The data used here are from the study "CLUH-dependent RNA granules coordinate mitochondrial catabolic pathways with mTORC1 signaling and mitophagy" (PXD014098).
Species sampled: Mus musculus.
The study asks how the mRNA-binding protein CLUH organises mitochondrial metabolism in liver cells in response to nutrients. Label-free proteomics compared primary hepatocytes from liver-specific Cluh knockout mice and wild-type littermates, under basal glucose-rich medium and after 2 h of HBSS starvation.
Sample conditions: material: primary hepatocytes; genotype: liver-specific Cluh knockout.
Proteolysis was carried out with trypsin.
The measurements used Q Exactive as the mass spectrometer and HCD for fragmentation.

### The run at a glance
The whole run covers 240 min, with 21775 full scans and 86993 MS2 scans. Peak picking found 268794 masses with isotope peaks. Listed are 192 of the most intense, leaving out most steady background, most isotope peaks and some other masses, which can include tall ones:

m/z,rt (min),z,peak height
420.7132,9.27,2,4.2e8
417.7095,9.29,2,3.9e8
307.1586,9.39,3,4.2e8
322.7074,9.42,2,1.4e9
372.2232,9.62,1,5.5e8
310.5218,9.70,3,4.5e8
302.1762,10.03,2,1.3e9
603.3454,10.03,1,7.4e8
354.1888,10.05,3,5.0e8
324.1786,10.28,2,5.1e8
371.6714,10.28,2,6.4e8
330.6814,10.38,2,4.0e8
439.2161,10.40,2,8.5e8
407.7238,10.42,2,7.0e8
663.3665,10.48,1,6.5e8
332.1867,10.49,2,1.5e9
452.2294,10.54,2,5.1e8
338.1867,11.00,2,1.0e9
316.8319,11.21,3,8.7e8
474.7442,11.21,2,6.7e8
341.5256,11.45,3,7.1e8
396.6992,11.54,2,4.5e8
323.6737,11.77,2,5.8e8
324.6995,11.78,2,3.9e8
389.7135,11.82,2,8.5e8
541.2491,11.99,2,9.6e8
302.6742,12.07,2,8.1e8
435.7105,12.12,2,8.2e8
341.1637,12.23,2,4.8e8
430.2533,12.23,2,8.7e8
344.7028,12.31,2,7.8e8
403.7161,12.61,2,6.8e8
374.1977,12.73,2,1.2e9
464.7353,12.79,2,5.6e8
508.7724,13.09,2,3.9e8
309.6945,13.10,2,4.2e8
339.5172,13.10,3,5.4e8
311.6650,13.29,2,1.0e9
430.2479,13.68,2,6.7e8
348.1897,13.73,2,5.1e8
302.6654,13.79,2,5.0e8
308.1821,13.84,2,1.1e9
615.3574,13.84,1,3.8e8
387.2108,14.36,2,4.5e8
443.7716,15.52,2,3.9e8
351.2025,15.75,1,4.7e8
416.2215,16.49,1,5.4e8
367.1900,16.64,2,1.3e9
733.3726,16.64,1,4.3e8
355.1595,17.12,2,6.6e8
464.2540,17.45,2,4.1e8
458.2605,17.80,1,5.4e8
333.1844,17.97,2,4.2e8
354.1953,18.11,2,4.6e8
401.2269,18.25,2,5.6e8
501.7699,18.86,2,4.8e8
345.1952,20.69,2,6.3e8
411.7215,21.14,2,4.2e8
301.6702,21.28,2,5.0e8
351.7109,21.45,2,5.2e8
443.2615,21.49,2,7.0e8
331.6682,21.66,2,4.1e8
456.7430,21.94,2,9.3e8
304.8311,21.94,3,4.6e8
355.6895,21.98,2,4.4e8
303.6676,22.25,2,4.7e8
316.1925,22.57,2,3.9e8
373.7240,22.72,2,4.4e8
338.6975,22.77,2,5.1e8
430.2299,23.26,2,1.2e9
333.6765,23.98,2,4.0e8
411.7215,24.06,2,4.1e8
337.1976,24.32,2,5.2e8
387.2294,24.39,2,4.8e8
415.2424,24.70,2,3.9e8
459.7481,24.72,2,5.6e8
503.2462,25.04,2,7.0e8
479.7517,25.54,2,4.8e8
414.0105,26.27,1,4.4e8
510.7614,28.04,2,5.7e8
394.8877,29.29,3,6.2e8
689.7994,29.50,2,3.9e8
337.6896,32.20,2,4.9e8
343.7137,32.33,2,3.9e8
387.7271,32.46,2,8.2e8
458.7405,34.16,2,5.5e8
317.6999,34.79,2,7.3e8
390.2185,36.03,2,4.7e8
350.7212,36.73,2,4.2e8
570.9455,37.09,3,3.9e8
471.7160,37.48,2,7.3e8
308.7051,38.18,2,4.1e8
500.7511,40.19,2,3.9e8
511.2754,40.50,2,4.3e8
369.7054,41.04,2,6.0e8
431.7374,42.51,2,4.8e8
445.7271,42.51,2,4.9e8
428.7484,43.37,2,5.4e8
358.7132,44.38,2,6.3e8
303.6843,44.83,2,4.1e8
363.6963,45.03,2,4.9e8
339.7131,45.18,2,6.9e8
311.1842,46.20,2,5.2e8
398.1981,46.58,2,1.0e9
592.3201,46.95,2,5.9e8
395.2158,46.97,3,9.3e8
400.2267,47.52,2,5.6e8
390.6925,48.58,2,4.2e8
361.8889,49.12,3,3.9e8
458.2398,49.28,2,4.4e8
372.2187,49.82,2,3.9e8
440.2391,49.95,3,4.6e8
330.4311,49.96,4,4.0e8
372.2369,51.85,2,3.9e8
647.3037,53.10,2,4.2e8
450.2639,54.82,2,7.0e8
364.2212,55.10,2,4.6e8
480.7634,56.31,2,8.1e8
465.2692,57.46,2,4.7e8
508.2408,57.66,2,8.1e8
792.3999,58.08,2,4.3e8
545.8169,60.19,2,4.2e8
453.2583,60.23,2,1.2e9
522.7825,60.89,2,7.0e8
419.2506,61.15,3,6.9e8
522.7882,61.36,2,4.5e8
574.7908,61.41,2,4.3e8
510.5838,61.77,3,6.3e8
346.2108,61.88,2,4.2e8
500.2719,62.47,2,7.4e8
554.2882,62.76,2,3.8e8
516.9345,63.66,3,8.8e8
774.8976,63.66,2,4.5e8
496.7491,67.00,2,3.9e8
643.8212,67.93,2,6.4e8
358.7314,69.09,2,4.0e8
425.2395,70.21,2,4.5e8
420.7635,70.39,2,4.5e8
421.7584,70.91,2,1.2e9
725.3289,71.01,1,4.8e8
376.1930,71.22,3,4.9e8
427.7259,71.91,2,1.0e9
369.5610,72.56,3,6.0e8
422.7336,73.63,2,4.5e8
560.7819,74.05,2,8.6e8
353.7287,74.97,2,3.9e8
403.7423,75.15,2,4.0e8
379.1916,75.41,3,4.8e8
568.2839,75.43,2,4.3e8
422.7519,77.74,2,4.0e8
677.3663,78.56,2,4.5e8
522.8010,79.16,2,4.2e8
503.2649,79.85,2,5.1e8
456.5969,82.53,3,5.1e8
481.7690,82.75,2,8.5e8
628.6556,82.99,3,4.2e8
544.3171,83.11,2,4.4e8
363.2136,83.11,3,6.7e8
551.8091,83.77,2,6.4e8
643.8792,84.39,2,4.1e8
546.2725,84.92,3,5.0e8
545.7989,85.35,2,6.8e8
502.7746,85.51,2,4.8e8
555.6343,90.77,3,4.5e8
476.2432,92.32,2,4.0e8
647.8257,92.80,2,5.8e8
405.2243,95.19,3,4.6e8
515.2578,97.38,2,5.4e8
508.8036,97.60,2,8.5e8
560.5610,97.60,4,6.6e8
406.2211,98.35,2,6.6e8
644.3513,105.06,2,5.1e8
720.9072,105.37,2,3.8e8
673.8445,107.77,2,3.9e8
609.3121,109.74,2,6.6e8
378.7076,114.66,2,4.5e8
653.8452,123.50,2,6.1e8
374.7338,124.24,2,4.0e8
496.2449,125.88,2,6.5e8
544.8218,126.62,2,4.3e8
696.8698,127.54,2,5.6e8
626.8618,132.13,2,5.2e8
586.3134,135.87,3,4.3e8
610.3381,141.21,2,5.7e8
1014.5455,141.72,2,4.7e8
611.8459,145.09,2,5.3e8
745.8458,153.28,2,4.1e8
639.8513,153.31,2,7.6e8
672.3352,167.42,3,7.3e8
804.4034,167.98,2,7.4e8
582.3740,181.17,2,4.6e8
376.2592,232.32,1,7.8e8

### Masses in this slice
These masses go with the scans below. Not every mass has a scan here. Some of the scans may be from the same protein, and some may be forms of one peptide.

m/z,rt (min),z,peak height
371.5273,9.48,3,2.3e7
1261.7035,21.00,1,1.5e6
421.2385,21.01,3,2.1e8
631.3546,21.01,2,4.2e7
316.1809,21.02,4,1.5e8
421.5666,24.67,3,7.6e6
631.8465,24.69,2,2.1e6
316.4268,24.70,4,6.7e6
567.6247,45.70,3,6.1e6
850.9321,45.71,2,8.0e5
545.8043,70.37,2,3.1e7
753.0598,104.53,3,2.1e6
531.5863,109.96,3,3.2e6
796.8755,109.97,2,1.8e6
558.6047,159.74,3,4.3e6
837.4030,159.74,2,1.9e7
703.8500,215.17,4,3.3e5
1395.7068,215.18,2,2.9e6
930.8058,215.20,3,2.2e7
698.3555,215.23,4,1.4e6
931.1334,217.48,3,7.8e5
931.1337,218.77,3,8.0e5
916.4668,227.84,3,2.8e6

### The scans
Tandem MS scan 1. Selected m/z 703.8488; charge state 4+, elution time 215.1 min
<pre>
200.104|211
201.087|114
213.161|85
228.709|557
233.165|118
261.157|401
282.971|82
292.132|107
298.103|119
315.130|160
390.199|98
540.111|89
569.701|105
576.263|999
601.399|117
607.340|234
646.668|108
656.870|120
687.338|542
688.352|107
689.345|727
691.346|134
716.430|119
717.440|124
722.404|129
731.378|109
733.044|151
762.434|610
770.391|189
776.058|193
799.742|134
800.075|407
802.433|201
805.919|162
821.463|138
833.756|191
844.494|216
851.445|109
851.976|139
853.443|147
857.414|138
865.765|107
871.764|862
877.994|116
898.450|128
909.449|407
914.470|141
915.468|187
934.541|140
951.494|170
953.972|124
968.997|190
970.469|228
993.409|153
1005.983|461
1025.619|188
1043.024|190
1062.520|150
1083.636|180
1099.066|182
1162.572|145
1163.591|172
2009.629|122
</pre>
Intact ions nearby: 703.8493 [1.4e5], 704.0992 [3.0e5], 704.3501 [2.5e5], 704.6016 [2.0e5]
Possible sequences:
#1 AQDTAELFFEDVRLPANALLGEENK with a sodium ion in place of a proton (+21.982 Da) (unlocalised), probability 90%
From: Long-chain specific acyl-CoA dehydrogenase, mitochondrial (Acadl, P51174)
Peak labels:
261.16 y2
390.20 y3
576.26 y5
689.35 y6
802.43 y7
762.43 y14++
969.00 y17++
1099.07 y19++
733.04 y19+++
1163.59 y20++
776.06 y20+++
799.74 y21+++
871.76 y23+++
200.10 b2
315.13 b3
970.47 b17++
1005.98 b18++
1062.52 b19++
298.10 b3-NH3
201.09 internal AE

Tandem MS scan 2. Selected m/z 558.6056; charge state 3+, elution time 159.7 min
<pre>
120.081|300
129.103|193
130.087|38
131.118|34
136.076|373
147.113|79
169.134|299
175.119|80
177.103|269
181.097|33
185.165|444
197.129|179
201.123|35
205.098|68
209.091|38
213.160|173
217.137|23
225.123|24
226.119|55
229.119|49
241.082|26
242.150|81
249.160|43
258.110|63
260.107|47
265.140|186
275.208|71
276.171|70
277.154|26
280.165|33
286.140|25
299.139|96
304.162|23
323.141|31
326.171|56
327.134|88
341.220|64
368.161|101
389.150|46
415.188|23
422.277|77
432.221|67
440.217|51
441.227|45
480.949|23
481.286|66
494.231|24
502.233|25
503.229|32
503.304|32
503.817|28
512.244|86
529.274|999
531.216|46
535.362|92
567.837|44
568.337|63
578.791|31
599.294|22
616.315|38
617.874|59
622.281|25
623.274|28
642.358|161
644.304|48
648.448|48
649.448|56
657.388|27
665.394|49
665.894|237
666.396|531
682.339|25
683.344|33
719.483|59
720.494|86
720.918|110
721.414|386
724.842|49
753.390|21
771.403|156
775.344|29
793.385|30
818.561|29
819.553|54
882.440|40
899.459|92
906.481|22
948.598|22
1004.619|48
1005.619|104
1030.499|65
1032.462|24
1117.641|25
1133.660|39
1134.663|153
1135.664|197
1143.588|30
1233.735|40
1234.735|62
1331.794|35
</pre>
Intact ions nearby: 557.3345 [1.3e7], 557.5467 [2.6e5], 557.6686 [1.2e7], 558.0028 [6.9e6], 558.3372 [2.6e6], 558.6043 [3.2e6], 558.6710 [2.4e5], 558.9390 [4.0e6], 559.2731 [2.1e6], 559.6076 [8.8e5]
Possible sequences:
#1 GFYYLMQELPQER, probability 99%
From: Long-chain specific acyl-CoA dehydrogenase, mitochondrial (Acadl, P51174)
Peak labels:
175.12 y1
304.16 y2
432.22 y3
529.27 y4
265.14 y4++
642.36 y5
771.40 y6
899.46 y7
1030.50 y8
1143.59 y9
205.10 b2
368.16 b3
644.30 b5
775.34 b6
512.24 y4-NH3
753.39 y6-H2O
882.44 y7-NH3
441.23 y7-H2O++
177.10 a2
616.32 a5
389.15 internal MQE
440.22 internal YYL
502.23 internal LMQE
120.08 immonium F
136.08 immonium Y
Probably co-isolated: VLQPVEGEVAILFKK, charge 3, m/z 557.33; its peaks: y1 147.11, b2 213.16, y2 275.21, b3 341.22, y3 422.28, y4 535.36, y5 648.45, y6 719.48, y9 1004.62, y10 1133.66

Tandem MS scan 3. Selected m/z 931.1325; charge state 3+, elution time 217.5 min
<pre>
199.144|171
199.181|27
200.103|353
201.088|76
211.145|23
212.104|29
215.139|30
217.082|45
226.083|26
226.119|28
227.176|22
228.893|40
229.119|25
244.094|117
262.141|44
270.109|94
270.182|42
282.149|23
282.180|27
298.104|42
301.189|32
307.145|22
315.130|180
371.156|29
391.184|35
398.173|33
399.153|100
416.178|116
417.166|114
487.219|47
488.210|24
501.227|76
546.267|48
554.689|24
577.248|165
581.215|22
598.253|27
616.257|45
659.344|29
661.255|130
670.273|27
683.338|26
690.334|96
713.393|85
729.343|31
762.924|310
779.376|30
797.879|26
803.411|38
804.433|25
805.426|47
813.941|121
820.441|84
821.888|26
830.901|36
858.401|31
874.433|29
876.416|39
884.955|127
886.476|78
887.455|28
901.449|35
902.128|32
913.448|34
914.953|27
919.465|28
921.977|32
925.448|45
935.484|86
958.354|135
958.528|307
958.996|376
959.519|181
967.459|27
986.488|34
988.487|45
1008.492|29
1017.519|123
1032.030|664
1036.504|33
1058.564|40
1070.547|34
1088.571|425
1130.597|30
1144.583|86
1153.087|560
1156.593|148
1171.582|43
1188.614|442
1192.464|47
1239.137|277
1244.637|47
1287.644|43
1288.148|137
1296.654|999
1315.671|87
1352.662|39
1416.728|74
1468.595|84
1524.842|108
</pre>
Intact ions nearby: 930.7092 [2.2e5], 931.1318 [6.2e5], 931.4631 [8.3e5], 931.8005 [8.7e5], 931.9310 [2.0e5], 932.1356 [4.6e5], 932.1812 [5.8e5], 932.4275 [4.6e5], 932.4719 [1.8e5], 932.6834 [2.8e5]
Relative to scan 1, this peptide measures about 20.99 Da lighter. Shared peaks include that scan's b2 and b3. Moved by the same mass, divided by the ion's charge: that scan's y19++ to 1088.57, y20++ to 1153.09.
Possible sequences:
#1 AQDTAELFFEDVRLPANALLGEEN[+0.9840]K, probability 99%
From: Long-chain specific acyl-CoA dehydrogenase, mitochondrial (Acadl, P51174)
Peak labels:
262.14 y2
391.18 y3
577.25 y5
690.33 y6
803.41 y7
988.49 y9
1156.59 y11
713.39 y13++
1524.84 y14
762.92 y14++
820.44 y15++
884.96 y16++
1032.03 y18++
1088.57 y19++
1153.09 y20++
1188.61 y21++
1239.14 y22++
1296.65 y23++
200.10 b2
315.13 b3
416.18 b4
487.22 b5
616.26 b6
729.34 b7
876.42 b8
1144.58 y20-NH3++
1287.64 y23-H2O++
1288.15 y23-NH3++
298.10 b3-NH3
398.17 b4-H2O
399.15 b4-NH3
598.25 b6-H2O
858.40 b8-H2O
986.49 b18-NH3++
925.45 prec-NH3+++
199.18 internal LL-CO
201.09 internal AE
211.15 internal LP
217.08 internal DT
227.18 internal LL
244.09 internal QD
282.18 internal LPA
417.17 internal DTAE

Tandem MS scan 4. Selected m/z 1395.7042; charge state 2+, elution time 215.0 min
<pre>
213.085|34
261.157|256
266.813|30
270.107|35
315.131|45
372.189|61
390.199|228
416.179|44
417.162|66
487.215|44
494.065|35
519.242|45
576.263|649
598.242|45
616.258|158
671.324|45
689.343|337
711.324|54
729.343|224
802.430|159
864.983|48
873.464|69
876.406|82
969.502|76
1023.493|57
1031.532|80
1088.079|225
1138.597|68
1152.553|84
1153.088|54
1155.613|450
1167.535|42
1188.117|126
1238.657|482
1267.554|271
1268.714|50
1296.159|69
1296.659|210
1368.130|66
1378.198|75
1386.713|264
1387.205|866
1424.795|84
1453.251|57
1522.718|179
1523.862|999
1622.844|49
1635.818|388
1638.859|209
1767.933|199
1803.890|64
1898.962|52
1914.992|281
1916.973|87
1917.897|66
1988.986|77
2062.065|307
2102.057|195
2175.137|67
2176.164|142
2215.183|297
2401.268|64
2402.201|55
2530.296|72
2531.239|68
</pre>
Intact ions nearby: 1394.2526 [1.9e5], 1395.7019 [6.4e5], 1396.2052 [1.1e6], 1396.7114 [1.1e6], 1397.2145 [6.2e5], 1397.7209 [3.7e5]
Compared with scan 3, this peptide measures about 0.98 Da lighter. Recurring here: that scan's b3, b4, b5, b6, b7 and b8. Moved by the same mass: scan 3's y2 to 261.16, y3 to 390.20, y5 to 576.26, y6 to 689.34, y7 to 802.43.
Possible sequences:
#1 AQDTAELFFEDVRLPANALLGEENK, probability 99%
From: Long-chain specific acyl-CoA dehydrogenase, mitochondrial (Acadl, P51174)
Peak labels:
261.16 y2
390.20 y3
519.24 y4
576.26 y5
689.34 y6
802.43 y7
873.46 y8
1155.61 y11
1424.80 y13
1523.86 y14
1638.86 y15
1767.93 y16
1914.99 y17
2062.07 y18
1031.53 y18++
2175.14 y19
1088.08 y19++
1188.12 y21++
1238.66 y22++
1296.16 y23++
315.13 b3
416.18 b4
487.22 b5
616.26 b6
729.34 b7
876.41 b8
1023.49 b9
1267.55 b11
1522.72 b13
1635.82 b14
1803.89 b16
1988.99 b18
2102.06 b19
372.19 y3-H2O
969.50 y9-H2O
598.24 b6-H2O
711.32 b7-H2O
1386.71 prec-H2O++
1387.21 prec-NH3++
417.16 internal DTAE

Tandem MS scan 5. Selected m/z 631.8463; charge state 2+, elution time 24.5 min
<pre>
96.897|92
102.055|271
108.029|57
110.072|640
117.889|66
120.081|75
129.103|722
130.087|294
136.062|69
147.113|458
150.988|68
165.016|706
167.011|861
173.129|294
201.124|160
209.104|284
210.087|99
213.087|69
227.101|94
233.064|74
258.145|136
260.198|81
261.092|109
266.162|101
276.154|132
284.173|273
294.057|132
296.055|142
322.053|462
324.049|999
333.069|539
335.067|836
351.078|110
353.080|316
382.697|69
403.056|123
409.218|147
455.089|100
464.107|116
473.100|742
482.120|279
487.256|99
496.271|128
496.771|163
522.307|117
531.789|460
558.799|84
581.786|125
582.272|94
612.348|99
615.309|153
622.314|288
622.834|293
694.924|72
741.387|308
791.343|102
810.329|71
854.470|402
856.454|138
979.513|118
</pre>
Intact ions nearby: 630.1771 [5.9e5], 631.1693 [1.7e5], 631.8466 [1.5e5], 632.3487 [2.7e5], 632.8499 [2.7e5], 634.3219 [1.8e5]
Possible sequences:
#1 TVAHIQ[+0.9840]TVQHK, probability 90%
#2 TVAHIQTVQ[+0.9840]HK, probability 5%
The site of the modification is ambiguous.
From: Long-chain specific acyl-CoA dehydrogenase, mitochondrial (Acadl, P51174)
Peak labels (best match):
147.11 y1
284.17 y2
612.35 y5
741.39 y6
854.47 y7
496.27 y8++
531.79 y9++
201.12 b2
409.22 b4
522.31 b5
979.51 b9
558.80 b10++
129.10 y1-H2O
130.09 y1-NH3
266.16 y2-H2O
487.26 y8-H2O++
173.13 a2
622.83 prec-H2O++
110.07 immonium H

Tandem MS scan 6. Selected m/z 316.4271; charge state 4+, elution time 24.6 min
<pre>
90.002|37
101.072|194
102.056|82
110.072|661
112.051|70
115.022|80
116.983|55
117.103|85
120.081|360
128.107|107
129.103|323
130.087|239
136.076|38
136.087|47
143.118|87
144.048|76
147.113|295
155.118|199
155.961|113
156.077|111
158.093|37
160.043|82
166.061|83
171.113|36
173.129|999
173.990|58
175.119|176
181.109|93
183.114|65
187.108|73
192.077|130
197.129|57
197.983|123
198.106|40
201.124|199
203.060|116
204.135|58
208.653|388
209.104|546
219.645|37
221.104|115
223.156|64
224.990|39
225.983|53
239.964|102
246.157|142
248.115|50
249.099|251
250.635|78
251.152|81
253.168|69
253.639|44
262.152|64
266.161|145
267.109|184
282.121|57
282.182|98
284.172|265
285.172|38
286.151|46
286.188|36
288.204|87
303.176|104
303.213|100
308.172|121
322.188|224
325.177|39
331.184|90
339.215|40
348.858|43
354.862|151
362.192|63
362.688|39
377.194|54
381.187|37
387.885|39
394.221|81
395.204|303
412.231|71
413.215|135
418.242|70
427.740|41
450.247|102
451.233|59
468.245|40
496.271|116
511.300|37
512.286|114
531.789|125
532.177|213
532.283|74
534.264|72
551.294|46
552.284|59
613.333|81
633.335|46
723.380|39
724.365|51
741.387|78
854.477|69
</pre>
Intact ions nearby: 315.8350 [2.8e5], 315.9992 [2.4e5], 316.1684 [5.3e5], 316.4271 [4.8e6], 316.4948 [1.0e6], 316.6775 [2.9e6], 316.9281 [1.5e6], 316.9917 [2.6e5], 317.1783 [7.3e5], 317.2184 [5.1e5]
Same neutral mass as scan 5, in a different charge state and at about the same time. A modification may sit on another residue here, which would move the fragments between the two sites. Recurring here: that scan's b2, y1, y2, y6, y7, y8++ and y9++.
Possible sequences:
#1 TVAHIQTVQ[+0.9840]HK, probability 85%
#2 TVAHIQ[+0.9840]TVQHK, probability 5%
The site of the modification is ambiguous.
From: Long-chain specific acyl-CoA dehydrogenase, mitochondrial (Acadl, P51174)
Peak labels (best match):
147.11 y1
284.17 y2
413.22 y3
512.29 y4
613.33 y5
741.39 y6
854.48 y7
427.74 y7++
496.27 y8++
331.18 y8+++
531.79 y9++
354.86 y9+++
387.89 y10+++
201.12 b2
129.10 y1-H2O
130.09 y1-NH3
266.16 y2-H2O
395.20 y3-H2O
723.38 y6-H2O
724.37 y6-NH3
362.19 y6-H2O++
362.69 y6-NH3++
183.11 b2-H2O
633.34 b6-NH3
173.13 a2
308.17 internal VAH
322.19 internal AHI
450.25 internal AHIQ
101.07 immonium Q
110.07 immonium H

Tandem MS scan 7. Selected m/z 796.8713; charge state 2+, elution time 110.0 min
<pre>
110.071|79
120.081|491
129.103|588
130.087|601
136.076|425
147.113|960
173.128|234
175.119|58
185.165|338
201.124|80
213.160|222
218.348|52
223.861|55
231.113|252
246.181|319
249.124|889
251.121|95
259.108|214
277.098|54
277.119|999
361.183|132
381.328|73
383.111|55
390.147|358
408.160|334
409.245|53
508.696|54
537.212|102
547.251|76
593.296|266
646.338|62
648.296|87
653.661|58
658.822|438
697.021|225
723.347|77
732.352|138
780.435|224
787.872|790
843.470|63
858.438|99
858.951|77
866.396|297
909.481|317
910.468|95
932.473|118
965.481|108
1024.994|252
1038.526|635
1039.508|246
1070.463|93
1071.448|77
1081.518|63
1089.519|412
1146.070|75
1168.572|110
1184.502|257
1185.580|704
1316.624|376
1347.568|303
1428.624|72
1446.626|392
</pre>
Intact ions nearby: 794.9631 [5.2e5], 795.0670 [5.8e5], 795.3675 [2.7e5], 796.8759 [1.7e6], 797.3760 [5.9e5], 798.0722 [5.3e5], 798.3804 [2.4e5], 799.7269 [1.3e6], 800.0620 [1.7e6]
Possible sequences:
#1 EFMFEETRNYVK, probability 90%
From: Long-chain specific acyl-CoA dehydrogenase, mitochondrial (Acadl, P51174)
Peak labels:
147.11 y1
246.18 y2
409.25 y3
780.44 y6
909.48 y7
1038.53 y8
1185.58 y9
593.30 y9++
1316.62 y10
658.82 y10++
732.35 y11++
277.12 b2
408.16 b3
1070.46 b8
1184.50 b9
1347.57 b10
1446.63 b11
129.10 y1-H2O
130.09 y1-NH3
1168.57 y9-NH3
723.35 y11-H2O++
259.11 b2-H2O
390.15 b3-H2O
537.21 b4-H2O
1428.62 b11-H2O
249.12 a2
787.87 prec-H2O++
120.08 immonium F
136.08 immonium Y

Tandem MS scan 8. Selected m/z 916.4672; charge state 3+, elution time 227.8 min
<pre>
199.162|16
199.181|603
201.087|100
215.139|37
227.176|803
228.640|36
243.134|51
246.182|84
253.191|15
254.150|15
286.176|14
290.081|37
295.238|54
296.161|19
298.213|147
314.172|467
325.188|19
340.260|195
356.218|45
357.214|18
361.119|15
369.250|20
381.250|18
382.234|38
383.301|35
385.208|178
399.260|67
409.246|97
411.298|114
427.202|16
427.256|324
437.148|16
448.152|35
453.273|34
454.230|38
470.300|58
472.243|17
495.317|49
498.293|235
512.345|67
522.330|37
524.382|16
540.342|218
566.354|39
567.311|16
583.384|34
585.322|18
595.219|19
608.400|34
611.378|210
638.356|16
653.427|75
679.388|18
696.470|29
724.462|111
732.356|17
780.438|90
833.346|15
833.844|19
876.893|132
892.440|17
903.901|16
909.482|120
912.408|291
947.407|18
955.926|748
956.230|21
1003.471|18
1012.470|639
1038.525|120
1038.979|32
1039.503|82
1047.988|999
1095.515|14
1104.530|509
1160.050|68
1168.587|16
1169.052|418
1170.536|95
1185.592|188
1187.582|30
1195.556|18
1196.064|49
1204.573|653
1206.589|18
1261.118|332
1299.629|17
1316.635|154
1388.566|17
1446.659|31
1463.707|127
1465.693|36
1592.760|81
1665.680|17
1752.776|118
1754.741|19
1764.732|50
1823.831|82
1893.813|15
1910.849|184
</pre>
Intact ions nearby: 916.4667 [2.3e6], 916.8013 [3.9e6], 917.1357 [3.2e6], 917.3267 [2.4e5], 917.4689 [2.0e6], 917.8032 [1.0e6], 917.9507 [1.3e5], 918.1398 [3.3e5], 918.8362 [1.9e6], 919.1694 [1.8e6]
Compared with scan 7, this peptide measures about 1154.65 Da heavier. The peaks in common include that scan's y2, y3, y6, y7, y8, y9, y10 and y11++.
Possible sequences:
#1 LLIAELAISAC[+57.0215]EFMFEETRNYVK, probability 99%
From: Long-chain specific acyl-CoA dehydrogenase, mitochondrial (Acadl, P51174)
Peak labels:
246.18 y2
409.25 y3
679.39 y5
780.44 y6
909.48 y7
1038.53 y8
1185.59 y9
1316.64 y10
1463.71 y11
732.36 y11++
1592.76 y12
1752.78 y13
876.89 y13++
1823.83 y14
912.41 y14++
1910.85 y15
955.93 y15++
1012.47 y16++
1047.99 y17++
1104.53 y18++
1169.05 y19++
1204.57 y20++
1261.12 y21++
227.18 b2
340.26 b3
411.30 b4
540.34 b5
653.43 b6
724.46 b7
903.90 y14-NH3++
1893.81 y15-NH3
947.41 y15-NH3++
1003.47 y16-H2O++
1038.98 y17-H2O++
1160.05 y19-H2O++
1195.56 y20-H2O++
1196.06 y20-NH3++
522.33 b5-H2O
199.18 a2
383.30 a4
512.35 a5
696.47 a7
201.09 internal AE
215.14 internal EL-CO
243.13 internal EL
290.08 internal C[+57.0215]E
296.16 internal IAE-H2O
298.21 internal LIA
314.17 internal IAE
361.12 internal AC[+57.0215]E
385.21 internal AELA
427.26 internal LIAE
437.15 internal C[+57.0215]EF
448.15 internal SAC[+57.0215]E

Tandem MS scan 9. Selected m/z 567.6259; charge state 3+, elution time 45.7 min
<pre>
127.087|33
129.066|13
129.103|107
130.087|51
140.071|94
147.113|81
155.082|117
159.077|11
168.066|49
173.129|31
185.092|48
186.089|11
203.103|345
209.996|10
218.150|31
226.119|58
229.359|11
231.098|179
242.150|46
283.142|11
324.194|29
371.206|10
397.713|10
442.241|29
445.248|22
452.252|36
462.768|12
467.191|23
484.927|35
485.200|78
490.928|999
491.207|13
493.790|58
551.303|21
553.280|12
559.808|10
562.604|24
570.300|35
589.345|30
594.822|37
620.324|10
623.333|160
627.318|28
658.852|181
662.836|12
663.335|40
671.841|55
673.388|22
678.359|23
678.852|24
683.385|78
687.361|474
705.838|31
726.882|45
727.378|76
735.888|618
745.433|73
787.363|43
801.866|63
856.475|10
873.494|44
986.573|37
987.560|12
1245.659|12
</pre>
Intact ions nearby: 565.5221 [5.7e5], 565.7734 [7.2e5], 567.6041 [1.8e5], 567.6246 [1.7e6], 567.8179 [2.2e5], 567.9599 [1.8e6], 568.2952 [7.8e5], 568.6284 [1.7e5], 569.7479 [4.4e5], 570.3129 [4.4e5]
Possible sequences:
#1 TEPGAGSDLQGVRTNAK, probability 99%
From: Long-chain specific acyl-CoA dehydrogenase, mitochondrial (Acadl, P51174)
Peak labels:
147.11 y1
218.15 y2
589.35 y5
745.43 y7
873.49 y8
986.57 y9
493.79 y9++
551.30 y10++
594.82 y11++
1245.66 y12
623.33 y12++
658.85 y13++
687.36 y14++
735.89 y15++
490.93 y15+++
231.10 b2
129.10 y1-H2O
130.09 y1-NH3
678.36 y14-H2O++
678.85 y14-NH3++
726.88 y15-H2O++
727.38 y15-NH3++
203.10 a2
127.09 internal PG-CO
129.07 internal GA
155.08 internal PG
186.09 internal QG
226.12 internal PGA
242.15 internal LQ
283.14 internal PGAG
485.20 internal PGAGSD

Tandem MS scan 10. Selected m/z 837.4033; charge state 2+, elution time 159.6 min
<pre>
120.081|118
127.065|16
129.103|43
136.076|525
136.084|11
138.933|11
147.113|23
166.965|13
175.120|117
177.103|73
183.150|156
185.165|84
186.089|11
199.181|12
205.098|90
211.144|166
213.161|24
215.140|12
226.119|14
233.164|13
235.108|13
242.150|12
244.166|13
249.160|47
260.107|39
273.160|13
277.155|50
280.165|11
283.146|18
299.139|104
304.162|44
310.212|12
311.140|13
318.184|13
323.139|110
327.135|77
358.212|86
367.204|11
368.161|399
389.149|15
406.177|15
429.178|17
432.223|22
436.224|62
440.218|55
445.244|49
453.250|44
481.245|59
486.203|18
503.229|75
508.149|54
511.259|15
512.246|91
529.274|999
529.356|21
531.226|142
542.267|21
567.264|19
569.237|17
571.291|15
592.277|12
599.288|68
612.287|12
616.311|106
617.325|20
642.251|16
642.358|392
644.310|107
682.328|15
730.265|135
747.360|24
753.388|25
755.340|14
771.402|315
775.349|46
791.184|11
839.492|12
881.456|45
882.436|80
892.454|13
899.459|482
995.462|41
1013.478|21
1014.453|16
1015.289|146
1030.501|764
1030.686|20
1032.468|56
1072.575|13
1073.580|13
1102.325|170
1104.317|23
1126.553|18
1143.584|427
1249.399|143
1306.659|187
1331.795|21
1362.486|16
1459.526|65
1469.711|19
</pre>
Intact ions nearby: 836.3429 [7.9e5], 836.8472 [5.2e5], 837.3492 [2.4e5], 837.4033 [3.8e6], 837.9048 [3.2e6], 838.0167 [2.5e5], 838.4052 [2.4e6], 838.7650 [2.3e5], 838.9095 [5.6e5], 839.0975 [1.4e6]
The same neutral mass as scan 2, in a different charge state and at about the same time. Recurring here: that scan's y2, y3, y4, y5, y6, y7, y8 and y9.
Possible sequences:
#1 GFYYLMQELPQER, probability 99%
From: Long-chain specific acyl-CoA dehydrogenase, mitochondrial (Acadl, P51174)
Peak labels:
175.12 y1
304.16 y2
432.22 y3
529.27 y4
642.36 y5
771.40 y6
899.46 y7
1030.50 y8
1143.58 y9
1306.66 y10
1469.71 y11
205.10 b2
368.16 b3
531.23 b4
644.31 b5
775.35 b6
511.26 y4-H2O
512.25 y4-NH3
753.39 y6-H2O
881.46 y7-H2O
882.44 y7-NH3
1013.48 y8-NH3
1126.55 y9-NH3
177.10 a2
503.23 a4
616.31 a5
747.36 a6
183.15 internal LP-CO
211.14 internal LP
226.12 internal PQ
249.16 internal YL-CO
260.11 internal MQ
277.16 internal YL
283.15 internal FY-CO
299.14 internal YY-CO
311.14 internal FY
327.14 internal YY
389.15 internal MQE
440.22 internal YYL
120.08 immonium F
136.08 immonium Y

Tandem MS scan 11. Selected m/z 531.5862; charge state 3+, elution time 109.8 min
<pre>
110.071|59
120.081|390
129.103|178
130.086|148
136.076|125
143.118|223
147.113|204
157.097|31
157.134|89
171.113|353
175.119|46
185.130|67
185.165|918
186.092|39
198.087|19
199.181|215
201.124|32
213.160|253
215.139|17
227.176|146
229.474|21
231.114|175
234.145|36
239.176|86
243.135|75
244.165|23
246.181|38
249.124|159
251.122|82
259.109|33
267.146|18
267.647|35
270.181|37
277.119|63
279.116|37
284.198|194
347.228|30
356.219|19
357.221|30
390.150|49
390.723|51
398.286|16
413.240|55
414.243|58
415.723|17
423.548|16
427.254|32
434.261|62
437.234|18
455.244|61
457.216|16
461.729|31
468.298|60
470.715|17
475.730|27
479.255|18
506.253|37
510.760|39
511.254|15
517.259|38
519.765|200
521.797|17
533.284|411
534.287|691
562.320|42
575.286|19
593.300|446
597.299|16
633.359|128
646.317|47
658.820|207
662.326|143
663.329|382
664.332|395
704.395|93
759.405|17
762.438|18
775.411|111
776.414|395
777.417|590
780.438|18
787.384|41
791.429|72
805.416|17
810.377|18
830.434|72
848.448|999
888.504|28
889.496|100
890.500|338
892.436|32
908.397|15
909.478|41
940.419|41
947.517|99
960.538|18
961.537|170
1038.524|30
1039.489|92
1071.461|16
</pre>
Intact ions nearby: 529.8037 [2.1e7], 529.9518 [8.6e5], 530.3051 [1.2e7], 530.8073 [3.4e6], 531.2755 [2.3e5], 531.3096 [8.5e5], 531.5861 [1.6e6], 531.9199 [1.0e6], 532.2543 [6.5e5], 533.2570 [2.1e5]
The same neutral mass as scan 7, at another charge and at about the same time. Shared peaks include scan 7's b2, y1, y2, y6, y7, y8, y9++ and y10++.
Possible sequences:
#1 EFMFEETRNYVK, probability 99%
From: Long-chain specific acyl-CoA dehydrogenase, mitochondrial (Acadl, P51174)
Peak labels:
147.11 y1
246.18 y2
780.44 y6
390.72 y6++
909.48 y7
455.24 y7++
1038.52 y8
519.77 y8++
593.30 y9++
658.82 y10++
277.12 b2
129.10 y1-H2O
130.09 y1-NH3
510.76 y8-H2O++
511.25 y8-NH3++
259.11 b2-H2O
390.15 b3-H2O
249.12 a2
120.08 immonium F
136.08 immonium Y

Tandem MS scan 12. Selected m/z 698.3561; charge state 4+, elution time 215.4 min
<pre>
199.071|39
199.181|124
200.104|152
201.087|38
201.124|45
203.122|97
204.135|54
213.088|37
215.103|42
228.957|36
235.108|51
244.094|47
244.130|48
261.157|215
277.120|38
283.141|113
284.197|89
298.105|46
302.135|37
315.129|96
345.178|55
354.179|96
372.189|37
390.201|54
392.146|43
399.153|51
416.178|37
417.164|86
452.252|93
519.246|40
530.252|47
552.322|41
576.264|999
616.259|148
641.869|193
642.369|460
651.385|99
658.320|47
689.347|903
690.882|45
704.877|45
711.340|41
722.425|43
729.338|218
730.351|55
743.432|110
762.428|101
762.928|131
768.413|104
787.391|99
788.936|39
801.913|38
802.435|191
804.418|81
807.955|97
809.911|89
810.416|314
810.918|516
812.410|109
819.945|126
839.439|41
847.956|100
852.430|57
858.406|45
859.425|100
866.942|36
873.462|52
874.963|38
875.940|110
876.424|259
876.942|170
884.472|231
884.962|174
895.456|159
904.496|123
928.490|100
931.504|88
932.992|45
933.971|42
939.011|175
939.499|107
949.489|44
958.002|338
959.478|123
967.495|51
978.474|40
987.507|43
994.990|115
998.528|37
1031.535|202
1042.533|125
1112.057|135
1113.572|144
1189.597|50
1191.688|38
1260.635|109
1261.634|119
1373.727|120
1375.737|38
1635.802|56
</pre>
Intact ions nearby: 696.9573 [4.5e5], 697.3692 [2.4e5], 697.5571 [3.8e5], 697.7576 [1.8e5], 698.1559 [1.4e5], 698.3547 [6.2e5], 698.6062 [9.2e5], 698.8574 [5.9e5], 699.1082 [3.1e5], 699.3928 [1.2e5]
Same neutral mass as scan 4, at another charge and at about the same time. Shared peaks include scan 4's y2, y3, y4, y5, y6, y7, y8 and y18++.
Possible sequences:
#1 AQDTAELFFEDVRLPANALLGEENK, probability 99%
From: Long-chain specific acyl-CoA dehydrogenase, mitochondrial (Acadl, P51174)
Peak labels:
261.16 y2
390.20 y3
519.25 y4
576.26 y5
689.35 y6
345.18 y6++
802.44 y7
873.46 y8
987.51 y9
762.43 y14++
819.95 y15++
884.47 y16++
958.00 y17++
1031.54 y18++
200.10 b2
315.13 b3
416.18 b4
616.26 b6
729.34 b7
876.42 b8
1635.80 b14
866.94 b15++
959.48 b17++
994.99 b18++
244.13 y2-NH3
372.19 y3-H2O
875.94 y16-NH3++
949.49 y17-NH3++
298.11 b3-NH3
399.15 b4-NH3
711.34 b7-H2O
858.41 b8-H2O
1042.53 b19-H2O++
201.09 internal AE
215.10 internal DV
244.09 internal QD
277.12 internal FE
283.14 internal PAN
284.20 internal LLG
302.14 internal TAE
354.18 internal PANA
392.15 internal FED
417.16 internal DTAE
762.93 y14++ isotope

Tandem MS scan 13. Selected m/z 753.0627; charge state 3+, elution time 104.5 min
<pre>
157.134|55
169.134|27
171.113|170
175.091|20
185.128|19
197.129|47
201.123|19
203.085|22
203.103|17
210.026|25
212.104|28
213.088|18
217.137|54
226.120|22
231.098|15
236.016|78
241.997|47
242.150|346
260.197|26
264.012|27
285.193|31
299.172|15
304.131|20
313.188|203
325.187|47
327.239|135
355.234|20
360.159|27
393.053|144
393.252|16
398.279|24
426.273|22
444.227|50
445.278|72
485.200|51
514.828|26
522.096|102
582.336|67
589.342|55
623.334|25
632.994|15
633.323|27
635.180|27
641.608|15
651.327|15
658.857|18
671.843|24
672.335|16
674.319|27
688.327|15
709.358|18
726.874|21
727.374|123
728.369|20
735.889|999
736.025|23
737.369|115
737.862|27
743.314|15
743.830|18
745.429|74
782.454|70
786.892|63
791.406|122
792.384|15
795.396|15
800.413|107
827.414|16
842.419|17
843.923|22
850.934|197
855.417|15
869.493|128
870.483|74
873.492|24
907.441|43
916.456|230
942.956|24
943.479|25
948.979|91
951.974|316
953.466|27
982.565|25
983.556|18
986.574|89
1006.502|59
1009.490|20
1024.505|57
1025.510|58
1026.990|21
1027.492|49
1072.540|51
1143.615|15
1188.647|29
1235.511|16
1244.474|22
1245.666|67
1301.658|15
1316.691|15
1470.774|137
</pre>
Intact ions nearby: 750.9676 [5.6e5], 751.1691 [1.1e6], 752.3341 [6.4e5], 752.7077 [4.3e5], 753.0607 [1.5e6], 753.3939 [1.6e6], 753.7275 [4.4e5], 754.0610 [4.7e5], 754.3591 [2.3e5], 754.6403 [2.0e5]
Relative to scan 9, this peptide measures about 556.31 Da heavier. Shared peaks include that scan's y5, y7, y8, y9, y12, y12++, y13++ and y15++.
Possible sequences:
#1 IGAIAMTEPGAGSDLQGVRTNAK, probability 99%
From: Long-chain specific acyl-CoA dehydrogenase, mitochondrial (Acadl, P51174)
Peak labels:
589.34 y5
745.43 y7
873.49 y8
986.57 y9
1188.65 y11
1245.67 y12
623.33 y12++
1316.69 y13
658.86 y13++
1470.77 y15
735.89 y15++
800.41 y16++
850.93 y17++
916.46 y18++
951.97 y19++
1072.54 y22++
171.11 b2
242.15 b3
355.23 b4
426.27 b5
201.12 y2-NH3
726.87 y15-H2O++
727.37 y15-NH3++
791.41 y16-H2O++
842.42 y17-NH3++
907.44 y18-H2O++
942.96 y19-H2O++
327.24 a4
398.28 a5
157.13 internal AI-CO
175.09 internal AM-CO
185.13 internal AI
203.09 internal AM
203.10 internal TE-CO
213.09 internal TE-H2O
226.12 internal PGA
231.10 internal TE
299.17 internal LQG
304.13 internal AMT
313.19 internal GAIA
485.20 internal PGAGSD

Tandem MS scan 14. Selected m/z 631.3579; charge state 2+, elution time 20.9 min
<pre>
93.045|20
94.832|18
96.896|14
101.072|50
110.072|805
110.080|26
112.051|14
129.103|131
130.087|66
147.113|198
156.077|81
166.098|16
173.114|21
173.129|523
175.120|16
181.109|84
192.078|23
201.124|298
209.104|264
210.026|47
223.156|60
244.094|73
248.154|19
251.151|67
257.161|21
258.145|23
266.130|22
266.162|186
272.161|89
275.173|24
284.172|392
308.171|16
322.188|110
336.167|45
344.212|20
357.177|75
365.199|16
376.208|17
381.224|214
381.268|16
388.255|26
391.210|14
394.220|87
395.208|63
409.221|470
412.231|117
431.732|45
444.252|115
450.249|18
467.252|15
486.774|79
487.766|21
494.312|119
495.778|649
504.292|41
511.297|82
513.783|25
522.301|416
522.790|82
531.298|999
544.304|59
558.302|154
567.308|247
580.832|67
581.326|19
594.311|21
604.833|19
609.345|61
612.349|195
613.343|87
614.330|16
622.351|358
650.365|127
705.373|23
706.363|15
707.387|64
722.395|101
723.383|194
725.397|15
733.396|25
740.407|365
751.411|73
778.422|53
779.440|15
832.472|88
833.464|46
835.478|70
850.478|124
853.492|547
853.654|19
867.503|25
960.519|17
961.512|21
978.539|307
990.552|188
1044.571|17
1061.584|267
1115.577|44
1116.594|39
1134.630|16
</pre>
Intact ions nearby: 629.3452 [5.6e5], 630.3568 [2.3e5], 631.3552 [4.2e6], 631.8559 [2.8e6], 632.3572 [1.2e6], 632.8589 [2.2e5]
Compared with scan 5, this peptide measures about 0.98 Da lighter. Recurring here: scan 5's b2, b4, b5, y1, y2 and y5. Moved by the same mass, divided by the ion's charge: scan 5's b9 to 978.54, b10++ to 558.30, y6 to 740.41, y7 to 853.49, y8++ to 495.78.
Possible sequences:
#1 TVAHIQTVQHK, probability 99%
From: Long-chain specific acyl-CoA dehydrogenase, mitochondrial (Acadl, P51174)
Peak labels:
147.11 y1
284.17 y2
412.23 y3
511.30 y4
612.35 y5
740.41 y6
853.49 y7
990.55 y8
495.78 y8++
1061.58 y9
531.30 y9++
580.83 y10++
201.12 b2
272.16 b3
409.22 b4
522.30 b5
650.37 b6
751.41 b7
376.21 b7++
850.48 b8
978.54 b9
558.30 b10++
129.10 y1-H2O
130.09 y1-NH3
266.16 y2-H2O
394.22 y3-H2O
395.21 y3-NH3
722.40 y6-H2O
723.38 y6-NH3
835.48 y7-H2O
486.77 y8-H2O++
391.21 b4-H2O
504.29 b5-H2O
733.40 b7-H2O
832.47 b8-H2O
960.52 b9-H2O
961.51 b9-NH3
173.13 a2
381.22 a4
494.31 a5
622.35 prec-H2O++
181.11 internal AH-CO
209.10 internal AH
223.16 internal HI-CO
251.15 internal HI
308.17 internal VAH
322.19 internal AHI
450.25 internal AHIQ
101.07 immonium Q
110.07 immonium H

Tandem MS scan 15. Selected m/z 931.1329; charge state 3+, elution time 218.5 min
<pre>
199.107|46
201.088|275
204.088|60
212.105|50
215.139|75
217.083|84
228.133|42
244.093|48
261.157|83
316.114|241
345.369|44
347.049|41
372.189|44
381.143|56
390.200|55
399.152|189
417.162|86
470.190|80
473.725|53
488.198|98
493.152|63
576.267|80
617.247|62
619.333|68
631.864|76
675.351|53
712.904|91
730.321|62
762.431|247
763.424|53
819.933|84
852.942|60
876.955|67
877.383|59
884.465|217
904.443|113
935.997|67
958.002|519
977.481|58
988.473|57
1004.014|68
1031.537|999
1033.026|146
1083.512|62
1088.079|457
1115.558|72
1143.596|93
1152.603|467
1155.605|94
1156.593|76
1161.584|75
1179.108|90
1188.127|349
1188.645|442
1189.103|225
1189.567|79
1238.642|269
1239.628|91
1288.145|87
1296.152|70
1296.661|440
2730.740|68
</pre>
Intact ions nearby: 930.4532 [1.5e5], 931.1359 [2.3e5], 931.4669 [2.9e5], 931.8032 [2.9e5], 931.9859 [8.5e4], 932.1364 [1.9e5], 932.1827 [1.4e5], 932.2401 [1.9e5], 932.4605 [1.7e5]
Relative to scan 12, this peptide measures about 0.98 Da heavier. Shared peaks include that scan's y2, y3, y5, y14++, y15++, y16++, y17++ and y18++. Shifted by that mass: that scan's b2 to 201.09, b3 to 316.11, b4 to 417.16, b6 to 617.25, b7 to 730.32.
Possible sequences:
#1 AQ[+0.9840]DTAELFFEDVRLPANALLGEENK, probability 98%
From: Long-chain specific acyl-CoA dehydrogenase, mitochondrial (Acadl, P51174)
Peak labels:
261.16 y2
390.20 y3
576.27 y5
1155.61 y11
712.90 y13++
762.43 y14++
819.93 y15++
884.47 y16++
958.00 y17++
1031.54 y18++
1088.08 y19++
1152.60 y20++
1188.13 y21++
1238.64 y22++
1296.15 y23++
201.09 b2
316.11 b3
417.16 b4
488.20 b5
617.25 b6
730.32 b7
877.38 b8
372.19 y3-H2O
1143.60 y20-H2O++
1179.11 y21-H2O++
399.15 b4-H2O
470.19 b5-H2O
217.08 internal DT
244.09 internal EN

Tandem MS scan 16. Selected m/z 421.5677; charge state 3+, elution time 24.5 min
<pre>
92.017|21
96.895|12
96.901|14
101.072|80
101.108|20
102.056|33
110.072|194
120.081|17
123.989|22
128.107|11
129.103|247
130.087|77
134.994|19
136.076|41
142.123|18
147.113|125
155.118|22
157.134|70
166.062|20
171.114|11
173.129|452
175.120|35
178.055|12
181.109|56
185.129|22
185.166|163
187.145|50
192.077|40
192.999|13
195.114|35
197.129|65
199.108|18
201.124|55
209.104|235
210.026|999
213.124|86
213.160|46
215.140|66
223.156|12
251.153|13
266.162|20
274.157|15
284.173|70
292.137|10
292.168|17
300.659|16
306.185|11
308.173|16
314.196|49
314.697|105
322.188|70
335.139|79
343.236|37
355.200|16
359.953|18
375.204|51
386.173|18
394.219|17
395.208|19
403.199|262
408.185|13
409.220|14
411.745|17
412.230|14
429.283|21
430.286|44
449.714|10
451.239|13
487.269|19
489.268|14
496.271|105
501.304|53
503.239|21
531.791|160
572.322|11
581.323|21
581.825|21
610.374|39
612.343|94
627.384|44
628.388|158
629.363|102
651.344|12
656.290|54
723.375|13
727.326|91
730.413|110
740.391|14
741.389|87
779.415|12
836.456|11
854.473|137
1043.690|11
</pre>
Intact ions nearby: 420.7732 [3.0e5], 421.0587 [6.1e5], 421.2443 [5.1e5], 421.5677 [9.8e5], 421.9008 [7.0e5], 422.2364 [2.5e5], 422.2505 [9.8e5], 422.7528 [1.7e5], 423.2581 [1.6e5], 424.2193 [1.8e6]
The same neutral mass as scan 6, at another charge and at about the same time. A modification may sit on another residue here, which would move the fragments between the two sites. The peaks in common include scan 6's b2, y1, y2, y6, y7, y8++ and y9++.
Possible sequences:
#1 TVAHIQ[+0.9840]TVQHK, probability 99%
From: Long-chain specific acyl-CoA dehydrogenase, mitochondrial (Acadl, P51174)
Peak labels:
147.11 y1
284.17 y2
412.23 y3
612.34 y5
741.39 y6
854.47 y7
496.27 y8++
531.79 y9++
581.32 y10++
201.12 b2
409.22 b4
651.34 b6
129.10 y1-H2O
130.09 y1-NH3
266.16 y2-H2O
394.22 y3-H2O
395.21 y3-NH3
723.38 y6-H2O
836.46 y7-H2O
487.27 y8-H2O++
572.32 y10-H2O++
173.13 a2
308.17 internal VAH
322.19 internal AHI
101.07 immonium Q
101.11 immonium K
110.07 immonium H
581.83 y10++ isotope

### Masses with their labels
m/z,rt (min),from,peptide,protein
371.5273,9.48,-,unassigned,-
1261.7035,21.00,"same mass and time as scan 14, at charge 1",TVAHIQTVQHK,Acadl
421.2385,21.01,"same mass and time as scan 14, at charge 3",TVAHIQTVQHK,Acadl
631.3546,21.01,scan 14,TVAHIQTVQHK,Acadl
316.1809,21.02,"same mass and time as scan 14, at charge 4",TVAHIQTVQHK,Acadl
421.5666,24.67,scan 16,TVAHIQ[+0.9840]TVQHK,Acadl
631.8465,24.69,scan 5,TVAHIQ[+0.9840]TVQHK (site uncertain),Acadl
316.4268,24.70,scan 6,TVAHIQTVQ[+0.9840]HK (site uncertain),Acadl
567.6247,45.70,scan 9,TEPGAGSDLQGVRTNAK,Acadl
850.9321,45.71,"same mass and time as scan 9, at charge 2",TEPGAGSDLQGVRTNAK,Acadl
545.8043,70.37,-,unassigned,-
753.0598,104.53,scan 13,IGAIAMTEPGAGSDLQGVRTNAK,Acadl
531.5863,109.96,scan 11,EFMFEETRNYVK,Acadl
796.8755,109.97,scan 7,EFMFEETRNYVK,Acadl
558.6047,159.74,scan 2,GFYYLMQELPQER,Acadl
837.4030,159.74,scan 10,GFYYLMQELPQER,Acadl
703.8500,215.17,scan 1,"AQDTAELFFEDVRLPANALLGEENK plus a sodium ion in place of a proton (+21.982 Da), site not determined",Acadl
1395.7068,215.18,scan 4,AQDTAELFFEDVRLPANALLGEENK,Acadl
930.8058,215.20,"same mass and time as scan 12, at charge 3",AQDTAELFFEDVRLPANALLGEENK,Acadl
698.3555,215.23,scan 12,AQDTAELFFEDVRLPANALLGEENK,Acadl
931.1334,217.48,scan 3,AQDTAELFFEDVRLPANALLGEEN[+0.9840]K,Acadl
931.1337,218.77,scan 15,AQ[+0.9840]DTAELFFEDVRLPANALLGEENK,Acadl
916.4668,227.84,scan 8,LLIAELAISAC[+57.0215]EFMFEETRNYVK,Acadl

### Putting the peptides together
- Scans 1, 2, 3, 4, 5, 6, 7, 8, 9, 10, 11, 12, 13, 14, 15 and 16: 7 peptides of Long-chain specific acyl-CoA dehydrogenase, mitochondrial (Acadl, P51174). These scans cover residues 167-189, 255-315 and 323-333 of its 430 residues.